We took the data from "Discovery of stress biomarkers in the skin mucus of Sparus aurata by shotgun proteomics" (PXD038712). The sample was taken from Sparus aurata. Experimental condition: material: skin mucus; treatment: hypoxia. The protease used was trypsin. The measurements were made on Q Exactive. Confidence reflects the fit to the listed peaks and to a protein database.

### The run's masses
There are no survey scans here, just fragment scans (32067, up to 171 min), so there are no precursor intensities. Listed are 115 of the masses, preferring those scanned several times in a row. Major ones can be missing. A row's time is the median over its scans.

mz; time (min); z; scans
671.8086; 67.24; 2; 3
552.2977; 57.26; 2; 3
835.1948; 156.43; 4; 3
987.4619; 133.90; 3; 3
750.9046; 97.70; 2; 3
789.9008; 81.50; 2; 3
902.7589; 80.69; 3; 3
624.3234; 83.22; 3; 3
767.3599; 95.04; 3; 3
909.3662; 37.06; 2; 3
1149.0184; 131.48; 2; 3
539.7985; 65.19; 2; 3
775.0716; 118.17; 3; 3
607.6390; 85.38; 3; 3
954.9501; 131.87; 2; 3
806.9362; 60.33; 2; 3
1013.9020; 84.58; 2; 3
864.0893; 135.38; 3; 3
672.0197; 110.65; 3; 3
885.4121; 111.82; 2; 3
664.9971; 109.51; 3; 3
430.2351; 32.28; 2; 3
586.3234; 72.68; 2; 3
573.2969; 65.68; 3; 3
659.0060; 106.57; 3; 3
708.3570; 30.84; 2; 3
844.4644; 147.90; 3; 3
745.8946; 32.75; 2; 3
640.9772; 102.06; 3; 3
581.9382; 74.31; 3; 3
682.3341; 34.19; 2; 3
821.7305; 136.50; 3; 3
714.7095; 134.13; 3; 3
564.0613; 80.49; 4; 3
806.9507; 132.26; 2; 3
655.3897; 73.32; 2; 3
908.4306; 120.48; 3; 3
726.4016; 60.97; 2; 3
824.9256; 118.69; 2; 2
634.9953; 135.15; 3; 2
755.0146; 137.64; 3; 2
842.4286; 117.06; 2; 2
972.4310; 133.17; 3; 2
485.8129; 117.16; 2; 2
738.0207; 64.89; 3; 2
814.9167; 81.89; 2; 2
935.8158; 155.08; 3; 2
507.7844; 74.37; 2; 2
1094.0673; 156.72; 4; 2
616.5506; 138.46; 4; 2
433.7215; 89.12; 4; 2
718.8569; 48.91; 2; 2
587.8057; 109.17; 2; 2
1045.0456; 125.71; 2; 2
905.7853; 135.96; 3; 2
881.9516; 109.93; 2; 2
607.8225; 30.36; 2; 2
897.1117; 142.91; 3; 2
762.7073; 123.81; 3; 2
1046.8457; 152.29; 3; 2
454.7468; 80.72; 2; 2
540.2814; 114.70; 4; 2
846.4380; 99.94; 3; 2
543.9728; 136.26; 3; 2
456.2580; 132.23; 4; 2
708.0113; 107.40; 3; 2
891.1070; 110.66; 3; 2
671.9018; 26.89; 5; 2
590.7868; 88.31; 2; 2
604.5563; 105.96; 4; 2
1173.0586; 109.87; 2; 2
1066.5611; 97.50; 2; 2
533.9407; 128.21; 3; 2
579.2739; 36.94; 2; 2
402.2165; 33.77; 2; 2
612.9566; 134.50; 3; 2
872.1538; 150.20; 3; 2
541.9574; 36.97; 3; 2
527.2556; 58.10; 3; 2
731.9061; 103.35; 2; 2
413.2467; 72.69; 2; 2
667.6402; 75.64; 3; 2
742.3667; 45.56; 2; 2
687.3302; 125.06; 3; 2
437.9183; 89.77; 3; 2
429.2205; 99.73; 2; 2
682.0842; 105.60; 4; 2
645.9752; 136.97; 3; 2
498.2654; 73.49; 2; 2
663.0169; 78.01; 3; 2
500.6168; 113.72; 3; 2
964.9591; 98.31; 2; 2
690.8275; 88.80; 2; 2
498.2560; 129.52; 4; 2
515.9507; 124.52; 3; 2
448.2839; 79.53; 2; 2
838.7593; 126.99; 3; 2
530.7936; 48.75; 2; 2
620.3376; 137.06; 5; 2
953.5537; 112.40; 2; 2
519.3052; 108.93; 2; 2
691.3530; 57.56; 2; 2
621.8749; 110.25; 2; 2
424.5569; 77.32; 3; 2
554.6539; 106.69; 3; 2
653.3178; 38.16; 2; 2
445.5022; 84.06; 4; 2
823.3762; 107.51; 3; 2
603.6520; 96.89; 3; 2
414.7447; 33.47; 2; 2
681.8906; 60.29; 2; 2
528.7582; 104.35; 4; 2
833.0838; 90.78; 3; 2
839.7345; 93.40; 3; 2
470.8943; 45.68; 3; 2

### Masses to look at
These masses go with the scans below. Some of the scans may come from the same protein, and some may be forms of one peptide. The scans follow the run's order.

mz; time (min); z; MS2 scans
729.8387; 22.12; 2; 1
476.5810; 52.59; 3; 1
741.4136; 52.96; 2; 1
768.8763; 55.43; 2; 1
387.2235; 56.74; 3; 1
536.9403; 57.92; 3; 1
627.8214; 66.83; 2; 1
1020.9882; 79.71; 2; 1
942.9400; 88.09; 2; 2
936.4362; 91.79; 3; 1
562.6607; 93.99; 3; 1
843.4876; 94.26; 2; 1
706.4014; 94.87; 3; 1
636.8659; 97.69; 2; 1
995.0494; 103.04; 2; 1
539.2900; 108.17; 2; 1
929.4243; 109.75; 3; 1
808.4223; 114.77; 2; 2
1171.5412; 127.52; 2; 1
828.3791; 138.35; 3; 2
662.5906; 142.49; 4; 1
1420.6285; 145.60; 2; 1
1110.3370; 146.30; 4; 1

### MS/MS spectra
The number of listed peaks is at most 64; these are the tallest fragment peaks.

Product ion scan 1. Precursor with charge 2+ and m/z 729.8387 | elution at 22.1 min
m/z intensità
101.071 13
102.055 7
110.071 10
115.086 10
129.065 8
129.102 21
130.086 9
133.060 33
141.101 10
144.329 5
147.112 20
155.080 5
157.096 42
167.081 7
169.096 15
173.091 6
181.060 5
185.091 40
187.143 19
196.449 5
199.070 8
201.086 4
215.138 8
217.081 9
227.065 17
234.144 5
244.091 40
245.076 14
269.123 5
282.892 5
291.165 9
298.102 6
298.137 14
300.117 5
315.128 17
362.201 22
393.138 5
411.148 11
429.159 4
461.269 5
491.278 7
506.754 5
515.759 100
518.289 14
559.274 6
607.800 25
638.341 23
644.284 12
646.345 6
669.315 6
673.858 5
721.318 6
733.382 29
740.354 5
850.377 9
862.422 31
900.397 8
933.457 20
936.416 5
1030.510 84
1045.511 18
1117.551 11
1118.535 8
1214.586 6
Candidate: EDPSPAESQGVAGSK (near certain, 99%)
Ion assignments: imm Q at 101.071, a1 at 102.055, int(AG) at 129.065, y1-H2O at 129.102, y1-NH3 at 130.086, int(PA-CO) at 141.101, y1 at 147.112, int(GV) at 157.096, int(PS-H2O) at 167.081, int(PA) at 169.096, int(AE-CO) at 173.091, int(PS) at 185.091, int(AE) at 201.086, a2 at 217.081, b2-H2O at 227.065, y2 at 234.144, b2 at 245.076, y3 at 291.165, int(PAE) at 298.137, int(DPS) at 300.117, y4 at 362.201, b4-H2O at 411.148, b4 at 429.159, y5 at 461.269, y11-H2O^2 at 506.754, y11^2 at 515.759, y6 at 518.289, y12^2 at 559.274, y13^2 at 607.800, y7 at 646.345, precursor-NH3^2 at 721.318, y8 at 733.382, y9 at 862.422, y10 at 933.457, y11 at 1030.510, y12 at 1117.551, y13 at 1214.586

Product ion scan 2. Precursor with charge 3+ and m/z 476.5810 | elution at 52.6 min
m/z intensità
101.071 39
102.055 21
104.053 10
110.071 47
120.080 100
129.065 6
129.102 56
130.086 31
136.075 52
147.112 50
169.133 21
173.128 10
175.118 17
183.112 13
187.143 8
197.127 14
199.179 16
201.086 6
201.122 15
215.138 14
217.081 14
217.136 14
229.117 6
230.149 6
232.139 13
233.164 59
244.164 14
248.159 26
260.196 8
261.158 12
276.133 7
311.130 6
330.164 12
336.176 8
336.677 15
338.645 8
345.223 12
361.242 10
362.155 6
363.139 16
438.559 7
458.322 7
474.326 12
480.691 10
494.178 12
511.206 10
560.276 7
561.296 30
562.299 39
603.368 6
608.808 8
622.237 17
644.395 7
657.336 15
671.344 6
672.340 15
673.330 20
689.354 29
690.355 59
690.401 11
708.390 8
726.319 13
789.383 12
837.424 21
Candidate: QNHMQVSELITK (near certain, 99%)
Ion assignments: a1 at 101.071, imm E at 102.055, imm M at 104.053, imm H at 110.071, y1-H2O at 129.102, y1-NH3 at 130.086, y1 at 147.112, y2-H2O at 230.149, y2 at 248.159, b5-H2O^2 at 311.130, int(SEL) at 330.164, y3 at 361.242, b3-H2O at 362.155, b3-NH3 at 363.139, y4 at 474.326, b4-NH3 at 494.178, b4 at 511.206, y5 at 603.368, b5-NH3 at 622.237, y6 at 690.401

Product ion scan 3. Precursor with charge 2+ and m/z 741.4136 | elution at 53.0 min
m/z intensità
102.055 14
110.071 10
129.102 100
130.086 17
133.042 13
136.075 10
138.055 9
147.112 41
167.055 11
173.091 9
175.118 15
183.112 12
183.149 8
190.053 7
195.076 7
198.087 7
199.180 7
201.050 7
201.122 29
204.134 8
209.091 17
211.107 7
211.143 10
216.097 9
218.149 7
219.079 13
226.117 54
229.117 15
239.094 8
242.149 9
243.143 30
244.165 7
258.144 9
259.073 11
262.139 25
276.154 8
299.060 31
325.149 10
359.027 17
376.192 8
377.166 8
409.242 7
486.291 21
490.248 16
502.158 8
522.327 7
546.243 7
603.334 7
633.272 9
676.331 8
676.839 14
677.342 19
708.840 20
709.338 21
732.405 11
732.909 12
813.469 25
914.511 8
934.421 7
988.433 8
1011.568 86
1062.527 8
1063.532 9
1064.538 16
Candidate: EVNKPTPLILDDK (near certain, 99%)
Ion assignments: a1 at 102.055, y1-H2O at 129.102, y1-NH3 at 130.086, y1 at 147.112, a2 at 201.122, b2-H2O at 211.107, b2 at 229.117, y2 at 262.139, b3-H2O at 325.149, y3 at 377.166, int(PTPL) at 409.242, y4 at 490.248, int(PTPLI) at 522.327, y5 at 603.334, precursor-H2O^2 at 732.405, precursor-H2O^2 isotope at 732.909, y7 at 813.469, y8 at 914.511, y9 at 1011.568

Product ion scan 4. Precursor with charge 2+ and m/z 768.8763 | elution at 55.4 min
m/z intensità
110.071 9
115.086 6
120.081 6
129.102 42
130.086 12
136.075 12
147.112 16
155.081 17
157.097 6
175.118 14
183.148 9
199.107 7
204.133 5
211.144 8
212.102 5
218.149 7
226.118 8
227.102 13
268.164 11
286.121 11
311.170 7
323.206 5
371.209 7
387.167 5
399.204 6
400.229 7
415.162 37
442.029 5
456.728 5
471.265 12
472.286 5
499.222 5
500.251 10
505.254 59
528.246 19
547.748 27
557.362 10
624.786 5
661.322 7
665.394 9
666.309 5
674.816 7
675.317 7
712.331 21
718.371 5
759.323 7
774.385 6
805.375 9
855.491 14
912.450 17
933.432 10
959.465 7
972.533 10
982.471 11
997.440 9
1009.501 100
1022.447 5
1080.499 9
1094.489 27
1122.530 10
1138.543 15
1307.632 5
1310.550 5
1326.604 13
Candidate: LPGMEPPNTEAPQR (near certain, 99%)
Ion assignments: y1 at 175.118, a2 at 183.148, b2 at 211.144, b3 at 268.164, int(PGM) at 286.121, a4 at 371.209, b4 at 399.204, y3 at 400.229, int(PGME) at 415.162, y8^2 at 456.728, y4 at 471.265, a5 at 500.251, y9^2 at 505.254, b5 at 528.246, y13^2 at 712.331, y8 at 912.450, y9 at 1009.501, y10 at 1138.543, y12 at 1326.604

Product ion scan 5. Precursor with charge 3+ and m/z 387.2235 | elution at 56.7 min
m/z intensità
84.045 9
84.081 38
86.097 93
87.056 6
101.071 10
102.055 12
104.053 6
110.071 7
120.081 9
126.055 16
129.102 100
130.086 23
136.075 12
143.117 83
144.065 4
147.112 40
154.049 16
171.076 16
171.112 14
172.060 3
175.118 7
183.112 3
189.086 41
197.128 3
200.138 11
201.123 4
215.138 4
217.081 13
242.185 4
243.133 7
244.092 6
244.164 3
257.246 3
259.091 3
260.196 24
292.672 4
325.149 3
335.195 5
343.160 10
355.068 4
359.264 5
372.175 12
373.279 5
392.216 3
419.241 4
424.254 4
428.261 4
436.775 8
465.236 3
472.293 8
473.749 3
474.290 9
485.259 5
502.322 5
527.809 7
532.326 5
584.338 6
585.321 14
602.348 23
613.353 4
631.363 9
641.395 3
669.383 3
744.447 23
Candidate: SEAKLEEILK (near certain, 99%)
Ion assignments: imm E-H2O at 84.045, imm K-NH3 at 84.081, imm L/I at 86.097, imm E at 102.055, y1-H2O at 129.102, y1-NH3 at 130.086, y1 at 147.112, a2 at 189.086, b2 at 217.081, y2-H2O at 242.185, y2 at 260.196, int(LEE) at 372.175, y3 at 373.279, y7-NH3^2 at 428.261, y7^2 at 436.775, y8^2 at 472.293, int(LEEI) at 485.259, y4 at 502.322, y9-H2O^2 at 527.809, y5-H2O at 613.353, y5 at 631.363, y6 at 744.447

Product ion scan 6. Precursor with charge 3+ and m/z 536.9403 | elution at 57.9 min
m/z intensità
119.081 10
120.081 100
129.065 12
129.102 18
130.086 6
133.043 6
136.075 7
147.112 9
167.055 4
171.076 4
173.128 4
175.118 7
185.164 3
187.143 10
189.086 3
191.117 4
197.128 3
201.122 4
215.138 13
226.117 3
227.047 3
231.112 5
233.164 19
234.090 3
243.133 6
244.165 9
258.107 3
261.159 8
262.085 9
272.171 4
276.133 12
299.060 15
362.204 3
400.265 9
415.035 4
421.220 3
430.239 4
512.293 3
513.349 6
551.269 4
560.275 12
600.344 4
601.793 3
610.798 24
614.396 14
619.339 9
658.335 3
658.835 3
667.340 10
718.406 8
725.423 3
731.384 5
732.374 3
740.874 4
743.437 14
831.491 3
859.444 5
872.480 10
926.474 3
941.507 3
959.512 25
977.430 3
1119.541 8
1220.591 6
Candidate: GAFLTC(cam)SEETIRPK (near certain, 99%)
Ion assignments: imm F at 120.081, b2 at 129.065, y1-H2O at 129.102, y1-NH3 at 130.086, imm C(cam) at 133.043, y1 at 147.112, int(LT-CO) at 187.143, int(LT-H2O) at 197.128, int(LT) at 215.138, int(FL-CO) at 233.164, int(TC(cam)-CO) at 234.090, y2 at 244.165, int(FL) at 261.159, int(TC(cam)) at 262.085, b3 at 276.133, int(FLT) at 362.204, y3 at 400.265, y4 at 513.349, y9-H2O^2 at 551.269, y9^2 at 560.275, y10-H2O^2 at 601.793, y10^2 at 610.798, y5 at 614.396, y11-H2O^2 at 658.335, y11-H2O^2 isotope at 658.835, y11^2 at 667.340, y6-H2O at 725.423, y12^2 at 740.874, y6 at 743.437, y7 at 872.480, y8-H2O at 941.507, y8 at 959.512, y9 at 1119.541, y10 at 1220.591

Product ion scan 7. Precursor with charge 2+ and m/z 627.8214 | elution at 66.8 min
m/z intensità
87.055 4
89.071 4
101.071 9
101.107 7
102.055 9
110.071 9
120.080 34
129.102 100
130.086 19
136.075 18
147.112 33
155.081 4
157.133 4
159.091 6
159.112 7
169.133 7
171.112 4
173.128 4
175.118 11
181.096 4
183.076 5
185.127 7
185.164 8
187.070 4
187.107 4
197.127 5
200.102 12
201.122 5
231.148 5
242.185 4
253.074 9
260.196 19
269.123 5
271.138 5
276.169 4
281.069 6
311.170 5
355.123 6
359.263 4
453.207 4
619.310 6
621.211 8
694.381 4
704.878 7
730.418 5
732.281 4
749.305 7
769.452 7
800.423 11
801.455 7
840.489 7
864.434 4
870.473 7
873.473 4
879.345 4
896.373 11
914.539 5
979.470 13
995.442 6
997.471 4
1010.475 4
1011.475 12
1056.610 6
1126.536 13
Candidate: KFDDENFVLK (near certain, 99%)
Ion assignments: imm N at 87.055, a1 at 101.107, imm E at 102.055, imm F at 120.080, y1-H2O at 129.102, y1-NH3 at 130.086, y1 at 147.112, y2-H2O at 242.185, y2 at 260.196, b2 at 276.169, y3 at 359.263, precursor-NH3^2 at 619.310, b6-NH3 at 732.281, b6 at 749.305, y7 at 864.434, b7-NH3 at 879.345, b7 at 896.373, y8 at 979.470, b8 at 995.442, y9 at 1126.536

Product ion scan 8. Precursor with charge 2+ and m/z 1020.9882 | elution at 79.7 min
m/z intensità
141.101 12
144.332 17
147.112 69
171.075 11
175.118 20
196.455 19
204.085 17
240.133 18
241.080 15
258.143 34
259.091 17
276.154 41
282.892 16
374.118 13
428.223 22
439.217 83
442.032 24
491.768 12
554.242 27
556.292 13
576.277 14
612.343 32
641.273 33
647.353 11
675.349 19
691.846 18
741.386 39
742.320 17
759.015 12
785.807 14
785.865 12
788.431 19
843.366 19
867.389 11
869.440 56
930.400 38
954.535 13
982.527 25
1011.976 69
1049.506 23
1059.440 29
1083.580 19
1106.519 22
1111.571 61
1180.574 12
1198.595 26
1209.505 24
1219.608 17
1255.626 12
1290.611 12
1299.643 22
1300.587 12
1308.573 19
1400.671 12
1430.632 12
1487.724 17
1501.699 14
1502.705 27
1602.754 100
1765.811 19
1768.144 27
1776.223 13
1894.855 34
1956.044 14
Candidate: RAAEIAEQLESTTSDYEK (near certain, 99%)
Ion assignments: y1 at 147.112, y2-H2O at 258.143, y2 at 276.154, b4 at 428.223, y3 at 439.217, b9^2 at 491.768, y4 at 554.242, b10^2 at 556.292, b6 at 612.343, y5 at 641.273, b13-H2O^2 at 691.846, b7 at 741.386, y6 at 742.320, y7 at 843.366, b8 at 869.440, y8 at 930.400, a9 at 954.535, b9 at 982.527, precursor-H2O^2 at 1011.976, y9 at 1059.440, a10 at 1083.580, b10 at 1111.571, b11 at 1198.595, b12 at 1299.643, y11 at 1300.587, b14 at 1487.724, b15 at 1602.754, b16 at 1765.811, b17 at 1894.855

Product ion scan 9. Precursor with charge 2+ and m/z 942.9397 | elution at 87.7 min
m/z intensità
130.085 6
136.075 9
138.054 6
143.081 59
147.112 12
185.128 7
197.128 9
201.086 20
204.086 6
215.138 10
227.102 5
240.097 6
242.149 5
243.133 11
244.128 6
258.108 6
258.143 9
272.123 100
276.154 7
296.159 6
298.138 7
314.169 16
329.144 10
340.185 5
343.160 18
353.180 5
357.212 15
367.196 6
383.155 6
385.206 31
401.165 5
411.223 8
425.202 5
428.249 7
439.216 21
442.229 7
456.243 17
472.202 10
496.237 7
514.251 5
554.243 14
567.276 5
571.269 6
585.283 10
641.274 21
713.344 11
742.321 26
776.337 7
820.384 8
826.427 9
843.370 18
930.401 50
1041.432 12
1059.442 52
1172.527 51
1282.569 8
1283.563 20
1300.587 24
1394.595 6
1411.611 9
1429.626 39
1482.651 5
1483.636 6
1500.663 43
Relative to scan 8, this peptide measures about 156.10 Da lighter. The peaks in common include that scan's y3, y4, y5, y6, y7, y8, y9 and y11. Moved by the same mass: that scan's b4 to 272.123 (b3 here), b6 to 456.243 (b5 here), b7 to 585.283 (b6 here), b8 to 713.344 (b7 here), b9 to 826.427 (b8 here).
Candidate: AAEIAEQLESTTSDYEK (near certain, 99%)
Ion assignments: y1-NH3 at 130.085, imm Y at 136.075, b2 at 143.081, y1 at 147.112, int(IA) at 185.128, int(AE) at 201.086, int(EI-CO) at 215.138, int(EQ-H2O) at 240.097, int(QL) at 242.149, int(EI) at 243.133, a3 at 244.128, int(EQ) at 258.108, y2-H2O at 258.143, b3 at 272.123, y2 at 276.154, int(AEI-H2O) at 296.159, int(AEI) at 314.169, int(AEQ) at 329.144, a4 at 357.212, b4-H2O at 367.196, b4 at 385.206, a5 at 428.249, y3 at 439.216, int(IAEQ) at 442.229, b5 at 456.243, y4 at 554.243, b6-H2O at 567.276, b6 at 585.283, y5 at 641.274, b7 at 713.344, y6 at 742.321, b8 at 826.427, y7 at 843.370, y8 at 930.401, y9-H2O at 1041.432, y9 at 1059.442, y10 at 1172.527, y11-H2O at 1282.569, y11-NH3 at 1283.563, y11 at 1300.587, y12-H2O at 1411.611, y12 at 1429.626, y13-H2O at 1482.651, y13-NH3 at 1483.636, y13 at 1500.663

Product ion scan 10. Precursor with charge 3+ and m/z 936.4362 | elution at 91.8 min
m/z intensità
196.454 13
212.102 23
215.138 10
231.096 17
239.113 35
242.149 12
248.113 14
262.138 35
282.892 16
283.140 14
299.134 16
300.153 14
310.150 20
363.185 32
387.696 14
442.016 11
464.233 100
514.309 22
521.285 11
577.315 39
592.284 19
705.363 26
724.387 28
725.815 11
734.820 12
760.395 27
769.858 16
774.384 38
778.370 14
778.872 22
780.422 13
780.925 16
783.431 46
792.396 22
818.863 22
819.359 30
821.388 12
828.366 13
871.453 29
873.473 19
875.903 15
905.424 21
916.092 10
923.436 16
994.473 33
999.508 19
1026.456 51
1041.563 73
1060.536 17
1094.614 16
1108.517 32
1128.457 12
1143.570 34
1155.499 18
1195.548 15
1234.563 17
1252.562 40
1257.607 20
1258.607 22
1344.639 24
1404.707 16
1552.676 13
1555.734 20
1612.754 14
Candidate: HTAPGQLSMANSGPNSNGSQFFITTDK (near certain, 99%)
Ion assignments: int(PN) at 212.102, int(IT) at 215.138, b2 at 239.113, int(QL) at 242.149, y2 at 262.138, int(PGQ) at 283.140, int(PNS) at 299.134, b3 at 310.150, y3 at 363.185, b8-H2O^2 at 387.696, y5 at 577.315, b6 at 592.284, b7 at 705.363, y6 at 724.387, y14-NH3^2 at 769.858, b8-H2O at 774.384, y14^2 at 778.370, y14^2 isotope at 778.872, b8 at 792.396, y7 at 871.453, b9-H2O at 905.424, b9 at 923.436, b10 at 994.473, y8 at 999.508, b11 at 1108.517, y10 at 1143.570, b12 at 1195.548, b13-H2O at 1234.563, b13 at 1252.562, y11 at 1257.607, y11 isotope at 1258.607, y12 at 1344.639, y14 at 1555.734, y15 at 1612.754

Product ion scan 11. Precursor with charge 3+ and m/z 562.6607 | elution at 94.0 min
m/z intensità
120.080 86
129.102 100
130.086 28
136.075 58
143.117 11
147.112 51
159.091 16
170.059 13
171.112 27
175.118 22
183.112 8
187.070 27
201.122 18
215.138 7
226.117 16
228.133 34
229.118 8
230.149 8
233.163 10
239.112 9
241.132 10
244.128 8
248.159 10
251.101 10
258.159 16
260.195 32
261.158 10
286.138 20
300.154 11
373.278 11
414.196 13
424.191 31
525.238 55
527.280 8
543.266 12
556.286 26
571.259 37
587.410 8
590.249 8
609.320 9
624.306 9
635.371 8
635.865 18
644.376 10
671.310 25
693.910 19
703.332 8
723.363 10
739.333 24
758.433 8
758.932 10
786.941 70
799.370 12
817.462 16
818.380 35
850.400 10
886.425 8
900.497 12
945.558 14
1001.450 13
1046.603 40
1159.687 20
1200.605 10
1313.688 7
Candidate: IGEVQITKDDTLLLK (near certain, 99%)
Ion assignments: y1-H2O at 129.102, y1-NH3 at 130.086, a2 at 143.117, y1 at 147.112, b2 at 171.112, y2 at 260.195, int(GEV) at 286.138, b3 at 300.154, y3 at 373.278, int(GEVQ) at 414.196, b5 at 527.280, y5 at 587.410, y11-H2O^2 at 635.371, y11-NH3^2 at 635.865, y11^2 at 644.376, y12^2 at 693.910, y13^2 at 758.433, y13^2 isotope at 758.932, y14^2 at 786.941, y7 at 817.462, y8 at 945.558, y9 at 1046.603, y10 at 1159.687, b11 at 1200.605, b12 at 1313.688

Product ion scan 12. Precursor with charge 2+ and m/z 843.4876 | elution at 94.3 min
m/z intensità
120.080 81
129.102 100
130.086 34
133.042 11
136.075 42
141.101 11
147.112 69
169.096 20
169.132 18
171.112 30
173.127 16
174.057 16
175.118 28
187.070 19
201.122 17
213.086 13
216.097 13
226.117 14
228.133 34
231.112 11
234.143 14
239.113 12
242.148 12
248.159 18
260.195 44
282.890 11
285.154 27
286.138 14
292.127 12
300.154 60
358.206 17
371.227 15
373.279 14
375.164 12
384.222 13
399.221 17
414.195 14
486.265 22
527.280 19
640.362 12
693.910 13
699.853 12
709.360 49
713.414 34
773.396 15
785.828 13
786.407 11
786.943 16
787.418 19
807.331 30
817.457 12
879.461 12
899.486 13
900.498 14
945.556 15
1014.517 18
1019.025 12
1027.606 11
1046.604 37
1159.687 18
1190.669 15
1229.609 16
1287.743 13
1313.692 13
Same neutral mass as scan 11, at another charge and at about the same time. Recurring here: that scan's y2, y3, y7, y8, y9, y10, y12^2 and y14^2.
Candidate: IGEVQITKDDTLLLK (near certain, 99%)
Ion assignments: y1-H2O at 129.102, y1-NH3 at 130.086, y1 at 147.112, b2 at 171.112, y2 at 260.195, int(GEV) at 286.138, b3 at 300.154, a4 at 371.227, y3 at 373.279, b4 at 399.221, int(GEVQ) at 414.195, b5 at 527.280, b6 at 640.362, y12^2 at 693.910, y14^2 at 786.943, y7 at 817.457, y8 at 945.556, y9 at 1046.604, y10 at 1159.687, y11 at 1287.743, b12 at 1313.692

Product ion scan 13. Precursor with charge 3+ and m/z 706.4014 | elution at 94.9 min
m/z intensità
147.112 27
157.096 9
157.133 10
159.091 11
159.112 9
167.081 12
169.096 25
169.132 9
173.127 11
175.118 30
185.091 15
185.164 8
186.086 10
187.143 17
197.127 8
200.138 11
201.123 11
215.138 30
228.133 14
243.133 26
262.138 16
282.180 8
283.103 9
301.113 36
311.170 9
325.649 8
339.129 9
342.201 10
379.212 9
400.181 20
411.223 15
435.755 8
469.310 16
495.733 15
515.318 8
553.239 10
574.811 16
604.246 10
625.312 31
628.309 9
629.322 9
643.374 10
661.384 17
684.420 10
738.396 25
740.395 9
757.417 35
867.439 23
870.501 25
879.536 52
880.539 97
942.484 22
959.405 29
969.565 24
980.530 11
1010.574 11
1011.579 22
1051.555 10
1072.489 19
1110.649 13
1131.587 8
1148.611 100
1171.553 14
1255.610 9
Candidate: KISSVQNIVPALEIANQHR (near certain, 99%)
Ion assignments: y1 at 175.118, int(PAL) at 282.180, b7^2 at 379.212, int(PALE) at 411.223, b8^2 at 435.755, b5 at 515.318, y10^2 at 574.811, y5 at 625.312, b6 at 643.374, y6 at 738.396, b7-NH3 at 740.395, b7 at 757.417, y7 at 867.439, b8 at 870.501, b9 at 969.565, y8 at 980.530, y9 at 1051.555, y10-NH3 at 1131.587, y10 at 1148.611
Probably co-isolated: DGQVMPVPNVVVR, charge 2, m/z 705.38; its peaks: b3 at 301.113, b4 at 400.181, y8 at 879.536, y9 at 1010.574

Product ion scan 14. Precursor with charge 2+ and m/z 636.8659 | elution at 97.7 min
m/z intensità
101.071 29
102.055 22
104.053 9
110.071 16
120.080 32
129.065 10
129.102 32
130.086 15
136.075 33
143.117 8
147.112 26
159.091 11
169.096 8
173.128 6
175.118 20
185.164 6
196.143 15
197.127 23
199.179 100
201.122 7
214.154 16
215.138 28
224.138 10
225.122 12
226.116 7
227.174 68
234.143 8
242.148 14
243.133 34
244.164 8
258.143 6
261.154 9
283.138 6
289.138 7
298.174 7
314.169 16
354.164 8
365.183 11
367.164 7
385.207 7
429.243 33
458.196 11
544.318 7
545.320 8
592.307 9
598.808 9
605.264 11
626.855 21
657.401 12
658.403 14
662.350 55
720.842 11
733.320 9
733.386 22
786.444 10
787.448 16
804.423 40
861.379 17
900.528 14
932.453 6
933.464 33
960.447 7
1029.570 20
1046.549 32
Candidate: LIIEAAPSLMSK (near certain, 99%)
Ion assignments: imm E at 102.055, imm M at 104.053, y1-H2O at 129.102, y1-NH3 at 130.086, y1 at 147.112, a2 at 199.179, b2 at 227.174, y2 at 234.143, int(PSL) at 298.174, int(IEA) at 314.169, y3 at 365.183, int(IEAA) at 385.207, y6 at 662.350, y7 at 733.386, y8 at 804.423, y9 at 933.464, y10 at 1046.549
Probably co-isolated: ARDDFQQVIQLYPANK, charge 3, m/z 636.00; its peaks: y2 at 261.154, y4 at 429.243, b4 at 458.196, y5 at 592.307, b5 at 605.264, b6 at 733.320, b7 at 861.379, b8 at 960.447

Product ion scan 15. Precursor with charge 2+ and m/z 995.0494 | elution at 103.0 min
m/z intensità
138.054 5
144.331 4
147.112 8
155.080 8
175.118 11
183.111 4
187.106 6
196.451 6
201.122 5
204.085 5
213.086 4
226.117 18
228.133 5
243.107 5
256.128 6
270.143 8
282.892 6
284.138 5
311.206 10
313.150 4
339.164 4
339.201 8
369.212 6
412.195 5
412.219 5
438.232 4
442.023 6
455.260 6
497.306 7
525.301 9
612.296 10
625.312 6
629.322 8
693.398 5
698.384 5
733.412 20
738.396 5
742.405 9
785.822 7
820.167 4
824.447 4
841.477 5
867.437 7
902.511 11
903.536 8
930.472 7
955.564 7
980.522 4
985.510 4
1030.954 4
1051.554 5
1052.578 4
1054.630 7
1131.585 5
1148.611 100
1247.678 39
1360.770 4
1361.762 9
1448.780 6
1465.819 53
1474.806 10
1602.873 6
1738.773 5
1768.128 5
Compared with scan 13, this peptide measures about 128.10 Da lighter. Shared peaks include that scan's y1, y5, y6, y7, y8, y9 and y10. Shifted by that mass: scan 13's b7 to 629.322 (b6 here), b8 to 742.405 (b7 here), b9 to 841.477 (b8 here).
Candidate: ISSVQNIVPALEIANQHR (near certain, 99%)
Ion assignments: y1 at 175.118, b2-H2O at 183.111, int(SV) at 187.106, b2 at 201.122, int(VQ) at 228.133, int(QN) at 243.107, b3-H2O at 270.143, b4-H2O at 369.212, int(VQNI) at 455.260, b6-NH3 at 612.296, y5 at 625.312, b6 at 629.322, y6 at 738.396, b7 at 742.405, b8-NH3 at 824.447, b8 at 841.477, y7 at 867.437, y8 at 980.522, y9 at 1051.554, y10-NH3 at 1131.585, y10 at 1148.611, y11 at 1247.678, y12 at 1360.770, y13 at 1474.806, y14 at 1602.873

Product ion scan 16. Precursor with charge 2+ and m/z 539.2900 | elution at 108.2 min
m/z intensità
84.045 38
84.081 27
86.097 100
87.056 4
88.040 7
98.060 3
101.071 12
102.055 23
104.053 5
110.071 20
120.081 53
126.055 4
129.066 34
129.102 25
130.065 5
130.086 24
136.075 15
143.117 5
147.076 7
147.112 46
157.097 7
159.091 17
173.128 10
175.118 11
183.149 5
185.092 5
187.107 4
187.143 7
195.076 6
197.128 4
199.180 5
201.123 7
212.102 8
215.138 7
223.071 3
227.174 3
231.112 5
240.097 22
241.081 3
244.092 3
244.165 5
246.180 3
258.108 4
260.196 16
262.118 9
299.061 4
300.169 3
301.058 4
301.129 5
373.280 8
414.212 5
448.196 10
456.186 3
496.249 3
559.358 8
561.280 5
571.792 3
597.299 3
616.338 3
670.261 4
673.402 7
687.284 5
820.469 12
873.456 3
Candidate: EQFNWLIK (near certain, 99%)
Ion assignments: imm E-H2O at 84.045, imm K-NH3 at 84.081, imm L/I at 86.097, imm N at 87.056, imm Q at 101.071, a1 at 102.055, imm F at 120.081, y1-H2O at 129.102, y1-NH3 at 130.086, y1 at 147.112, imm W at 159.091, int(LI-CO) at 199.180, int(LI) at 227.174, b2-H2O at 240.097, b2-NH3 at 241.081, b2 at 258.108, y2 at 260.196, int(FN) at 262.118, int(WL) at 300.169, int(NW) at 301.129, y3 at 373.280, int(NWL) at 414.212, int(FNW) at 448.196, y4 at 559.358, int(FNWL) at 561.280, y5 at 673.402, b5-H2O at 687.284, y6 at 820.469

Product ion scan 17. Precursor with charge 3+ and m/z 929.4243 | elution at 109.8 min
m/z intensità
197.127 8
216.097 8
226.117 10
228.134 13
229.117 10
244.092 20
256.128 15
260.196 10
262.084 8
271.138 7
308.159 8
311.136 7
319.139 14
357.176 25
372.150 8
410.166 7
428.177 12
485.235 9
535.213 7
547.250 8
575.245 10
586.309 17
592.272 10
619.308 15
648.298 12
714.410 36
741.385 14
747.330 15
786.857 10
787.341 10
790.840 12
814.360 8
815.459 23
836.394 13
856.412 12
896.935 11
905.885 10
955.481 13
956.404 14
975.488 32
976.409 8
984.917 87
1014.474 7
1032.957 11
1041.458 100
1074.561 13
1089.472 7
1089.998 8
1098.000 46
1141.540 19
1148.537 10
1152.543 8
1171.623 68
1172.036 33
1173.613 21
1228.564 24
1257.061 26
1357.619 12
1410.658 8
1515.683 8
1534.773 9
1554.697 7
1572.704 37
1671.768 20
Candidate: SSVGNFILGTTEFNTEEEPDRC(cam)QR (very likely, 90%)
Ion assignments: b3-H2O at 256.128, int(VGN) at 271.138, int(GNF) at 319.139, b5-NH3 at 428.177, b6-NH3 at 575.245, b6 at 592.272, y4 at 619.308, y12^2 at 790.840, y6-NH3 at 814.360, y14^2 at 905.885, y15^2 at 956.404, y16-NH3^2 at 976.409, y16^2 at 984.917, y17-NH3^2 at 1032.957, y17^2 at 1041.458, y8 at 1089.472, y18^2 at 1098.000, y20^2 at 1228.564, y21^2 at 1257.061
Probably co-isolated: IDQQYLNEIVGGTESGEVDTQHDLK, charge 3, m/z 930.12; its peaks: b2 at 229.117, y2 at 260.196, b3 at 357.176, b4 at 485.235, b5 at 648.298, y6 at 741.385, y7 at 856.412, y8 at 955.481, y10 at 1141.540, y12 at 1357.619, y14 at 1515.683, y15 at 1572.704, y16 at 1671.768

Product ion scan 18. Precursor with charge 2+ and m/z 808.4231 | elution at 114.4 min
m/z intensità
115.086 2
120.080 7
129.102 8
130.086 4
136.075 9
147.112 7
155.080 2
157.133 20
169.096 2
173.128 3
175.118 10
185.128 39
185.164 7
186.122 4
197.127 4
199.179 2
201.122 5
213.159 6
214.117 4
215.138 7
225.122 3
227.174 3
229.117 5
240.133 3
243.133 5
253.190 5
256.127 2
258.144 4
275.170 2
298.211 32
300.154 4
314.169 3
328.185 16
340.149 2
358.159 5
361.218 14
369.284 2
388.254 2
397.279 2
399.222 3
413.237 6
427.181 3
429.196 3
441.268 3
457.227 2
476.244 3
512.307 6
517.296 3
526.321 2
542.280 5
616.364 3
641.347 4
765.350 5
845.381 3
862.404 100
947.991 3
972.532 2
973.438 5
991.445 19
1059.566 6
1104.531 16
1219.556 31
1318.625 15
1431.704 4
Candidate: AILVDLEPGTMDSVR (likely, 80%) or ALLVDLEPGTMDSVR (long shot, 15%)
Ion assignments for the first candidate: int(PG) at 155.080, a2 at 157.133, y1 at 175.118, b2 at 185.128, int(LV-CO) at 185.164, int(IL-CO) at 199.179, int(DL-CO) at 201.122, int(LV) at 213.159, int(IL) at 227.174, int(DL) at 229.117, int(PGT) at 256.127, b3 at 298.211, int(LVD) at 328.185, y3 at 361.218, a4 at 369.284, b4 at 397.279, int(ILVD) at 441.268, int(VDLE) at 457.227, y4 at 476.244, b5 at 512.307, y7 at 765.350, y8-NH3 at 845.381, y8 at 862.404, y9-H2O at 973.438, y9 at 991.445, y10 at 1104.531, y11 at 1219.556, y12 at 1318.625, y13 at 1431.704
Probably co-isolated: ELDSLSNEIVELQK, charge 2, m/z 808.92; its peaks: y1 at 147.112, b2 at 243.133, y2 at 275.170, b3 at 358.159, y3 at 388.254, y4 at 517.296, y5 at 616.364, y8 at 972.532, y9 at 1059.566

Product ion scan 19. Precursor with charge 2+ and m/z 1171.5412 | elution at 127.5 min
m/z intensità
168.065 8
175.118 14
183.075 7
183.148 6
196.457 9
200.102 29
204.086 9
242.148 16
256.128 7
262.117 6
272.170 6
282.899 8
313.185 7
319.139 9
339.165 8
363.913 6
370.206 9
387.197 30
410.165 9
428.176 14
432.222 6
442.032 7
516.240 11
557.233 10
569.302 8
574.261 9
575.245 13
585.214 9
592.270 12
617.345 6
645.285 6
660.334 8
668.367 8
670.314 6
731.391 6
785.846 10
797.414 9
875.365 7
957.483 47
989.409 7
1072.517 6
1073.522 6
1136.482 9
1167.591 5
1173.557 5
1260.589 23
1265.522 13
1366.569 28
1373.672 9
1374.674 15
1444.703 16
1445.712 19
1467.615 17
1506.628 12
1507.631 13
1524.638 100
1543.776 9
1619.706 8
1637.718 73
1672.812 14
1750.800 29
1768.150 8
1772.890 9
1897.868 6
Candidate: SSVGNFILGTTEFNTEEEPDR (near certain, 99%)
Ion assignments: y1 at 175.118, b3-H2O at 256.128, int(NF) at 262.117, int(GNF) at 319.139, y3 at 387.197, b5-NH3 at 428.176, int(GNFI) at 432.222, y4 at 516.240, b6-H2O at 574.261, b6-NH3 at 575.245, b6 at 592.270, y5 at 645.285, y7 at 875.365, y8 at 989.409, y9 at 1136.482, y10 at 1265.522, y11 at 1366.569, y12 at 1467.615, y13-H2O at 1506.628, y13-H2O isotope at 1507.631, y13 at 1524.638, y14-H2O at 1619.706, y14 at 1637.718, y15 at 1750.800, y16 at 1897.868
Probably co-isolated: AQLQQVEVALSTDPENEDLLK, charge 2, m/z 1170.60; its peaks: b2 at 200.102, b3 at 313.185, b5 at 569.302, y5 at 617.345, b6 at 668.367, y6 at 731.391, b7 at 797.414, y8 at 957.483, y9 at 1072.517, y10 at 1173.557, y11 at 1260.589, y12 at 1373.672, y13 at 1444.703, y14 at 1543.776, y15 at 1672.812

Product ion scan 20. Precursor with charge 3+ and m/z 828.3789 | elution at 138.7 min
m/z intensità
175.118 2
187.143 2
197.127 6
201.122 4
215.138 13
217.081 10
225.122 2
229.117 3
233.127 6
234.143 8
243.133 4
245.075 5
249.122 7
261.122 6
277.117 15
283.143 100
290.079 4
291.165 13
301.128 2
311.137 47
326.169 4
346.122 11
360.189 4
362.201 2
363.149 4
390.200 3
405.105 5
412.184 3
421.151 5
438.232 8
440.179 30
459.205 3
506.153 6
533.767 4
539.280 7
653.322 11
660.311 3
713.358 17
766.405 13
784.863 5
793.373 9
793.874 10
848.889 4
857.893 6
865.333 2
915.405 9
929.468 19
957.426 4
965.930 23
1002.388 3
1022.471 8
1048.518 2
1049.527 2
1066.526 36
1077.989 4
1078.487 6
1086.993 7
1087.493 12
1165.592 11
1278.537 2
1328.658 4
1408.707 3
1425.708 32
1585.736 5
Candidate: YFEITDEC(cam)PYVHYLNTFGSK (near certain, 99%)
Ion assignments: int(IT-CO) at 187.143, int(IT-H2O) at 197.127, int(IT) at 215.138, int(TD) at 217.081, int(EI-H2O) at 225.122, int(PY-CO) at 233.127, y2 at 234.143, int(EI) at 243.133, int(DE) at 245.075, int(TF) at 249.122, int(PY) at 261.122, int(FE) at 277.117, a2 at 283.143, int(EC(cam)) at 290.079, y3 at 291.165, int(HY) at 301.128, b2 at 311.137, int(TDE) at 346.122, int(PYV) at 360.189, int(FEI) at 390.200, int(DEC(cam)) at 405.105, a3 at 412.184, int(C(cam)PY) at 421.151, y4 at 438.232, b3 at 440.179, int(EITD) at 459.205, int(TDEC(cam)) at 506.153, y9^2 at 533.767, y5 at 539.280, y6 at 653.322, int(PYVHY) at 660.311, y12^2 at 713.358, y7 at 766.405, y13-NH3^2 at 784.863, y13^2 at 793.373, y13^2 isotope at 793.874, y14-H2O^2 at 848.889, y14^2 at 857.893, y15^2 at 915.405, y8 at 929.468, y16^2 at 965.930, y17^2 at 1022.471, y9-H2O at 1048.518, y9-H2O isotope at 1049.527, y9 at 1066.526, y18-H2O^2 at 1077.989, y18-NH3^2 at 1078.487, y18^2 at 1086.993, y18^2 isotope at 1087.493, y10 at 1165.592, y11 at 1328.658, y12 at 1425.708, y13 at 1585.736

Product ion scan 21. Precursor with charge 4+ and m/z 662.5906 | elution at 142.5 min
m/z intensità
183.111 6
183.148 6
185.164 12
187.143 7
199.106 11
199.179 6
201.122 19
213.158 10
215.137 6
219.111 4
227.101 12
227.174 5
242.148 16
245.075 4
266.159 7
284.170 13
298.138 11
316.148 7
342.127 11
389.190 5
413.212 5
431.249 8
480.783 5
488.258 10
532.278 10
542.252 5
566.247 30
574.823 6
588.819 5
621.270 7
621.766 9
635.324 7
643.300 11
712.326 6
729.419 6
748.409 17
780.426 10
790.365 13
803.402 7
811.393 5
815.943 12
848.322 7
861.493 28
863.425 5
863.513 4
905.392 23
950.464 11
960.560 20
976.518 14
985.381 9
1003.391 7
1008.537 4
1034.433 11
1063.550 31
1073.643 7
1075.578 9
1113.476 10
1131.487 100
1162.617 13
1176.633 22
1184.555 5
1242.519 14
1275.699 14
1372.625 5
Candidate: LSDPGPHVFLLVLQPEDFTEEHK (near certain, 99%)
Ion assignments: b2-H2O at 183.111, int(LV-CO) at 185.164, int(PE-CO) at 199.106, int(LL-CO) at 199.179, b2 at 201.122, int(LV) at 213.158, int(PE) at 227.101, int(LL) at 227.174, int(LQ) at 242.148, int(ED) at 245.075, y2-H2O at 266.159, y2 at 284.170, b3-H2O at 298.138, b3 at 316.148, int(PED) at 342.127, int(PGPH) at 389.190, y3 at 413.212, int(PGPHV) at 488.258, b10^2 at 532.278, y4 at 542.252, y9^2 at 566.247, b11^2 at 588.819, y10-H2O^2 at 621.270, y10-NH3^2 at 621.766, int(PGPHVF) at 635.324, y5 at 643.300, y6 at 790.365, b8 at 803.402, y7 at 905.392, b9 at 950.464, y8 at 1034.433, b10 at 1063.550, y9-H2O at 1113.476, y9 at 1131.487, b11 at 1176.633, y10-NH3 at 1242.519, b12 at 1275.699, y11 at 1372.625

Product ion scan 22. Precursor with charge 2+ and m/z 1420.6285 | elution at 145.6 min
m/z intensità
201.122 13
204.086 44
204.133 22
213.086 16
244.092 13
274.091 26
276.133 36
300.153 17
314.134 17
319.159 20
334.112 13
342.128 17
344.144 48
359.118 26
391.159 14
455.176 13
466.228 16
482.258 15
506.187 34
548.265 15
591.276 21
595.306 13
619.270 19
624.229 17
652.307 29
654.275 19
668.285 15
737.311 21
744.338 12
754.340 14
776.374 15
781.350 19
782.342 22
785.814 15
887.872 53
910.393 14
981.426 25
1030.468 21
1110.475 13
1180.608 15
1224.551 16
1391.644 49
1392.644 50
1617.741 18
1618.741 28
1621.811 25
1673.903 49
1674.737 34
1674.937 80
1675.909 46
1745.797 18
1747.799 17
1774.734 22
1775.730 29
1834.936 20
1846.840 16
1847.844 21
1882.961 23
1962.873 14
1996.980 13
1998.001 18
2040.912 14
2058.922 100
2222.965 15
Candidate: FQDDLYPDTAGPEPALEAEEWFDGK (near certain, 99%)
Ion assignments: y2 at 204.133, b2 at 276.133, int(PDT) at 314.134, y3 at 319.159, int(DDL) at 344.144, int(QDD) at 359.118, b3 at 391.159, y4 at 466.228, int(PALEA) at 482.258, b4 at 506.187, a5 at 591.276, b5 at 619.270, y5 at 652.307, y6 at 781.350, y7 at 910.393, y8 at 981.426, y9 at 1110.475, y12 at 1391.644, y12 isotope at 1392.644, y14 at 1617.741, y14 isotope at 1618.741, y16 at 1745.797, y17 at 1846.840, y17 isotope at 1847.844, y19-H2O at 2040.912, y19 at 2058.922

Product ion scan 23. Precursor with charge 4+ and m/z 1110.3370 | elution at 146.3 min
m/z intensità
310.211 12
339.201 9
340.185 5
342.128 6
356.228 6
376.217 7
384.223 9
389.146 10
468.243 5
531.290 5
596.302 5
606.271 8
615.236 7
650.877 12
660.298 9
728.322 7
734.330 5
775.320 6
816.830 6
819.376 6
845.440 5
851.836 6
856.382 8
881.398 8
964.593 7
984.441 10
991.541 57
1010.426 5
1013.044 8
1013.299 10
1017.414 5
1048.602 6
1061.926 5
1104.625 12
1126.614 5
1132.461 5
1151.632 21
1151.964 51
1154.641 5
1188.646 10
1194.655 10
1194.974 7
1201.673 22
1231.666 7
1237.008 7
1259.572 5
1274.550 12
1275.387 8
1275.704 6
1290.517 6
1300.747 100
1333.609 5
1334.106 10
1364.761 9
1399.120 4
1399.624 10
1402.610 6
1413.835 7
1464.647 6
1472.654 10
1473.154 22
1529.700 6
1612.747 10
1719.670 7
Candidate: VQFVLPHIYPSVQYEVYSQEPQLTVEPSSEPLLAGLPQR (toss-up, 50%) or anything else (toss-up, 50%)
Ion assignments: y9 at 964.593, y22^2 at 1188.646, b10 at 1194.655, y13 at 1364.761

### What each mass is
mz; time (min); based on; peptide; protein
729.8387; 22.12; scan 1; EDPSPAESQGVAGSK; FBLIM1
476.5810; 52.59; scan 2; QNHMQVSELITK; AIG1-type G domain-containing protein (A0A671UDH9)
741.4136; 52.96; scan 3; EVNKPTPLILDDK; PRPF3
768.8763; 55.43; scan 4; LPGMEPPNTEAPQR; Ubiquitin associated protein 2b (A0A671VN86)
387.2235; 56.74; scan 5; SEAKLEEILK; CORO1C
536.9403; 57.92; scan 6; GAFLTC(cam)SEETIRPK; AIG1-type G domain-containing protein (A0A671UDH9)
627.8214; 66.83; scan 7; KFDDENFVLK; PPIE
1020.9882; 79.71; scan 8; RAAEIAEQLESTTSDYEK; HSPD1
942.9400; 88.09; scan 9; AAEIAEQLESTTSDYEK; HSPD1
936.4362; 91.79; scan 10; HTAPGQLSMANSGPNSNGSQFFITTDK; PPIE
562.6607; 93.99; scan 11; IGEVQITKDDTLLLK; HSPD1
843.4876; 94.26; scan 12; IGEVQITKDDTLLLK; HSPD1
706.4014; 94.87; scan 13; KISSVQNIVPALEIANQHR; HSPD1
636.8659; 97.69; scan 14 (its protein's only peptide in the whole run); LIIEAAPSLMSK; NAGLU (rests on one peptide)
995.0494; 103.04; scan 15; ISSVQNIVPALEIANQHR; HSPD1
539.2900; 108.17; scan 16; EQFNWLIK; PREP
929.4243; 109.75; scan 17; SSVGNFILGTTEFNTEEEPDRC(cam)QR; AIG1-type G domain-containing protein (A0A671UDH9)
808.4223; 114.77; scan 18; AILVDLEPGTMDSVR (I or L uncertain); Tubulin beta chain (A0A671Y5C3)
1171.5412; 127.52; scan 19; SSVGNFILGTTEFNTEEEPDR; AIG1-type G domain-containing protein (A0A671UDH9)
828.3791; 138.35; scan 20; YFEITDEC(cam)PYVHYLNTFGSK; CORO1C
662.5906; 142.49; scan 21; LSDPGPHVFLLVLQPEDFTEEHK; AIG1-type G domain-containing protein (A0A671UDH9)
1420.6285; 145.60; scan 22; FQDDLYPDTAGPEPALEAEEWFDGK; CORO1C
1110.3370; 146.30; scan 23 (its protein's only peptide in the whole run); VQFVLPHIYPSVQYEVYSQEPQLTVEPSSEPLLAGLPQR (only a guess); TRAPPC10, if the peptide is right (rests on one peptide)

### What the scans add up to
- Scans 2, 6, 17, 19 and 21: 5 peptides of AIG1-type G domain-containing protein (LOC115581333, A0A671UDH9). These scans cover residues 17-40, 78-100, 385-398 and 796-807 of its 1178 residues.
- Scans 5, 20 and 22: 3 peptides of Coronin (CORO1C, A0A671X2Y6). These scans cover residues 993-1012, 1058-1082 and 1137-1146 of its 1174 residues.
- Scans 7 and 10: 2 peptides of Peptidyl-prolyl cis-trans isomerase E (PPIE, A0A671WE47). These scans cover residues 219-255 of its 302 residues.
- Scans 8, 9, 11, 12, 13 and 15: 5 peptides of 60 kDa heat shock protein, mitochondrial (HSPD1, A0A671YK64). These scans cover residues 250-268, 345-359 and 370-387 of its 579 residues.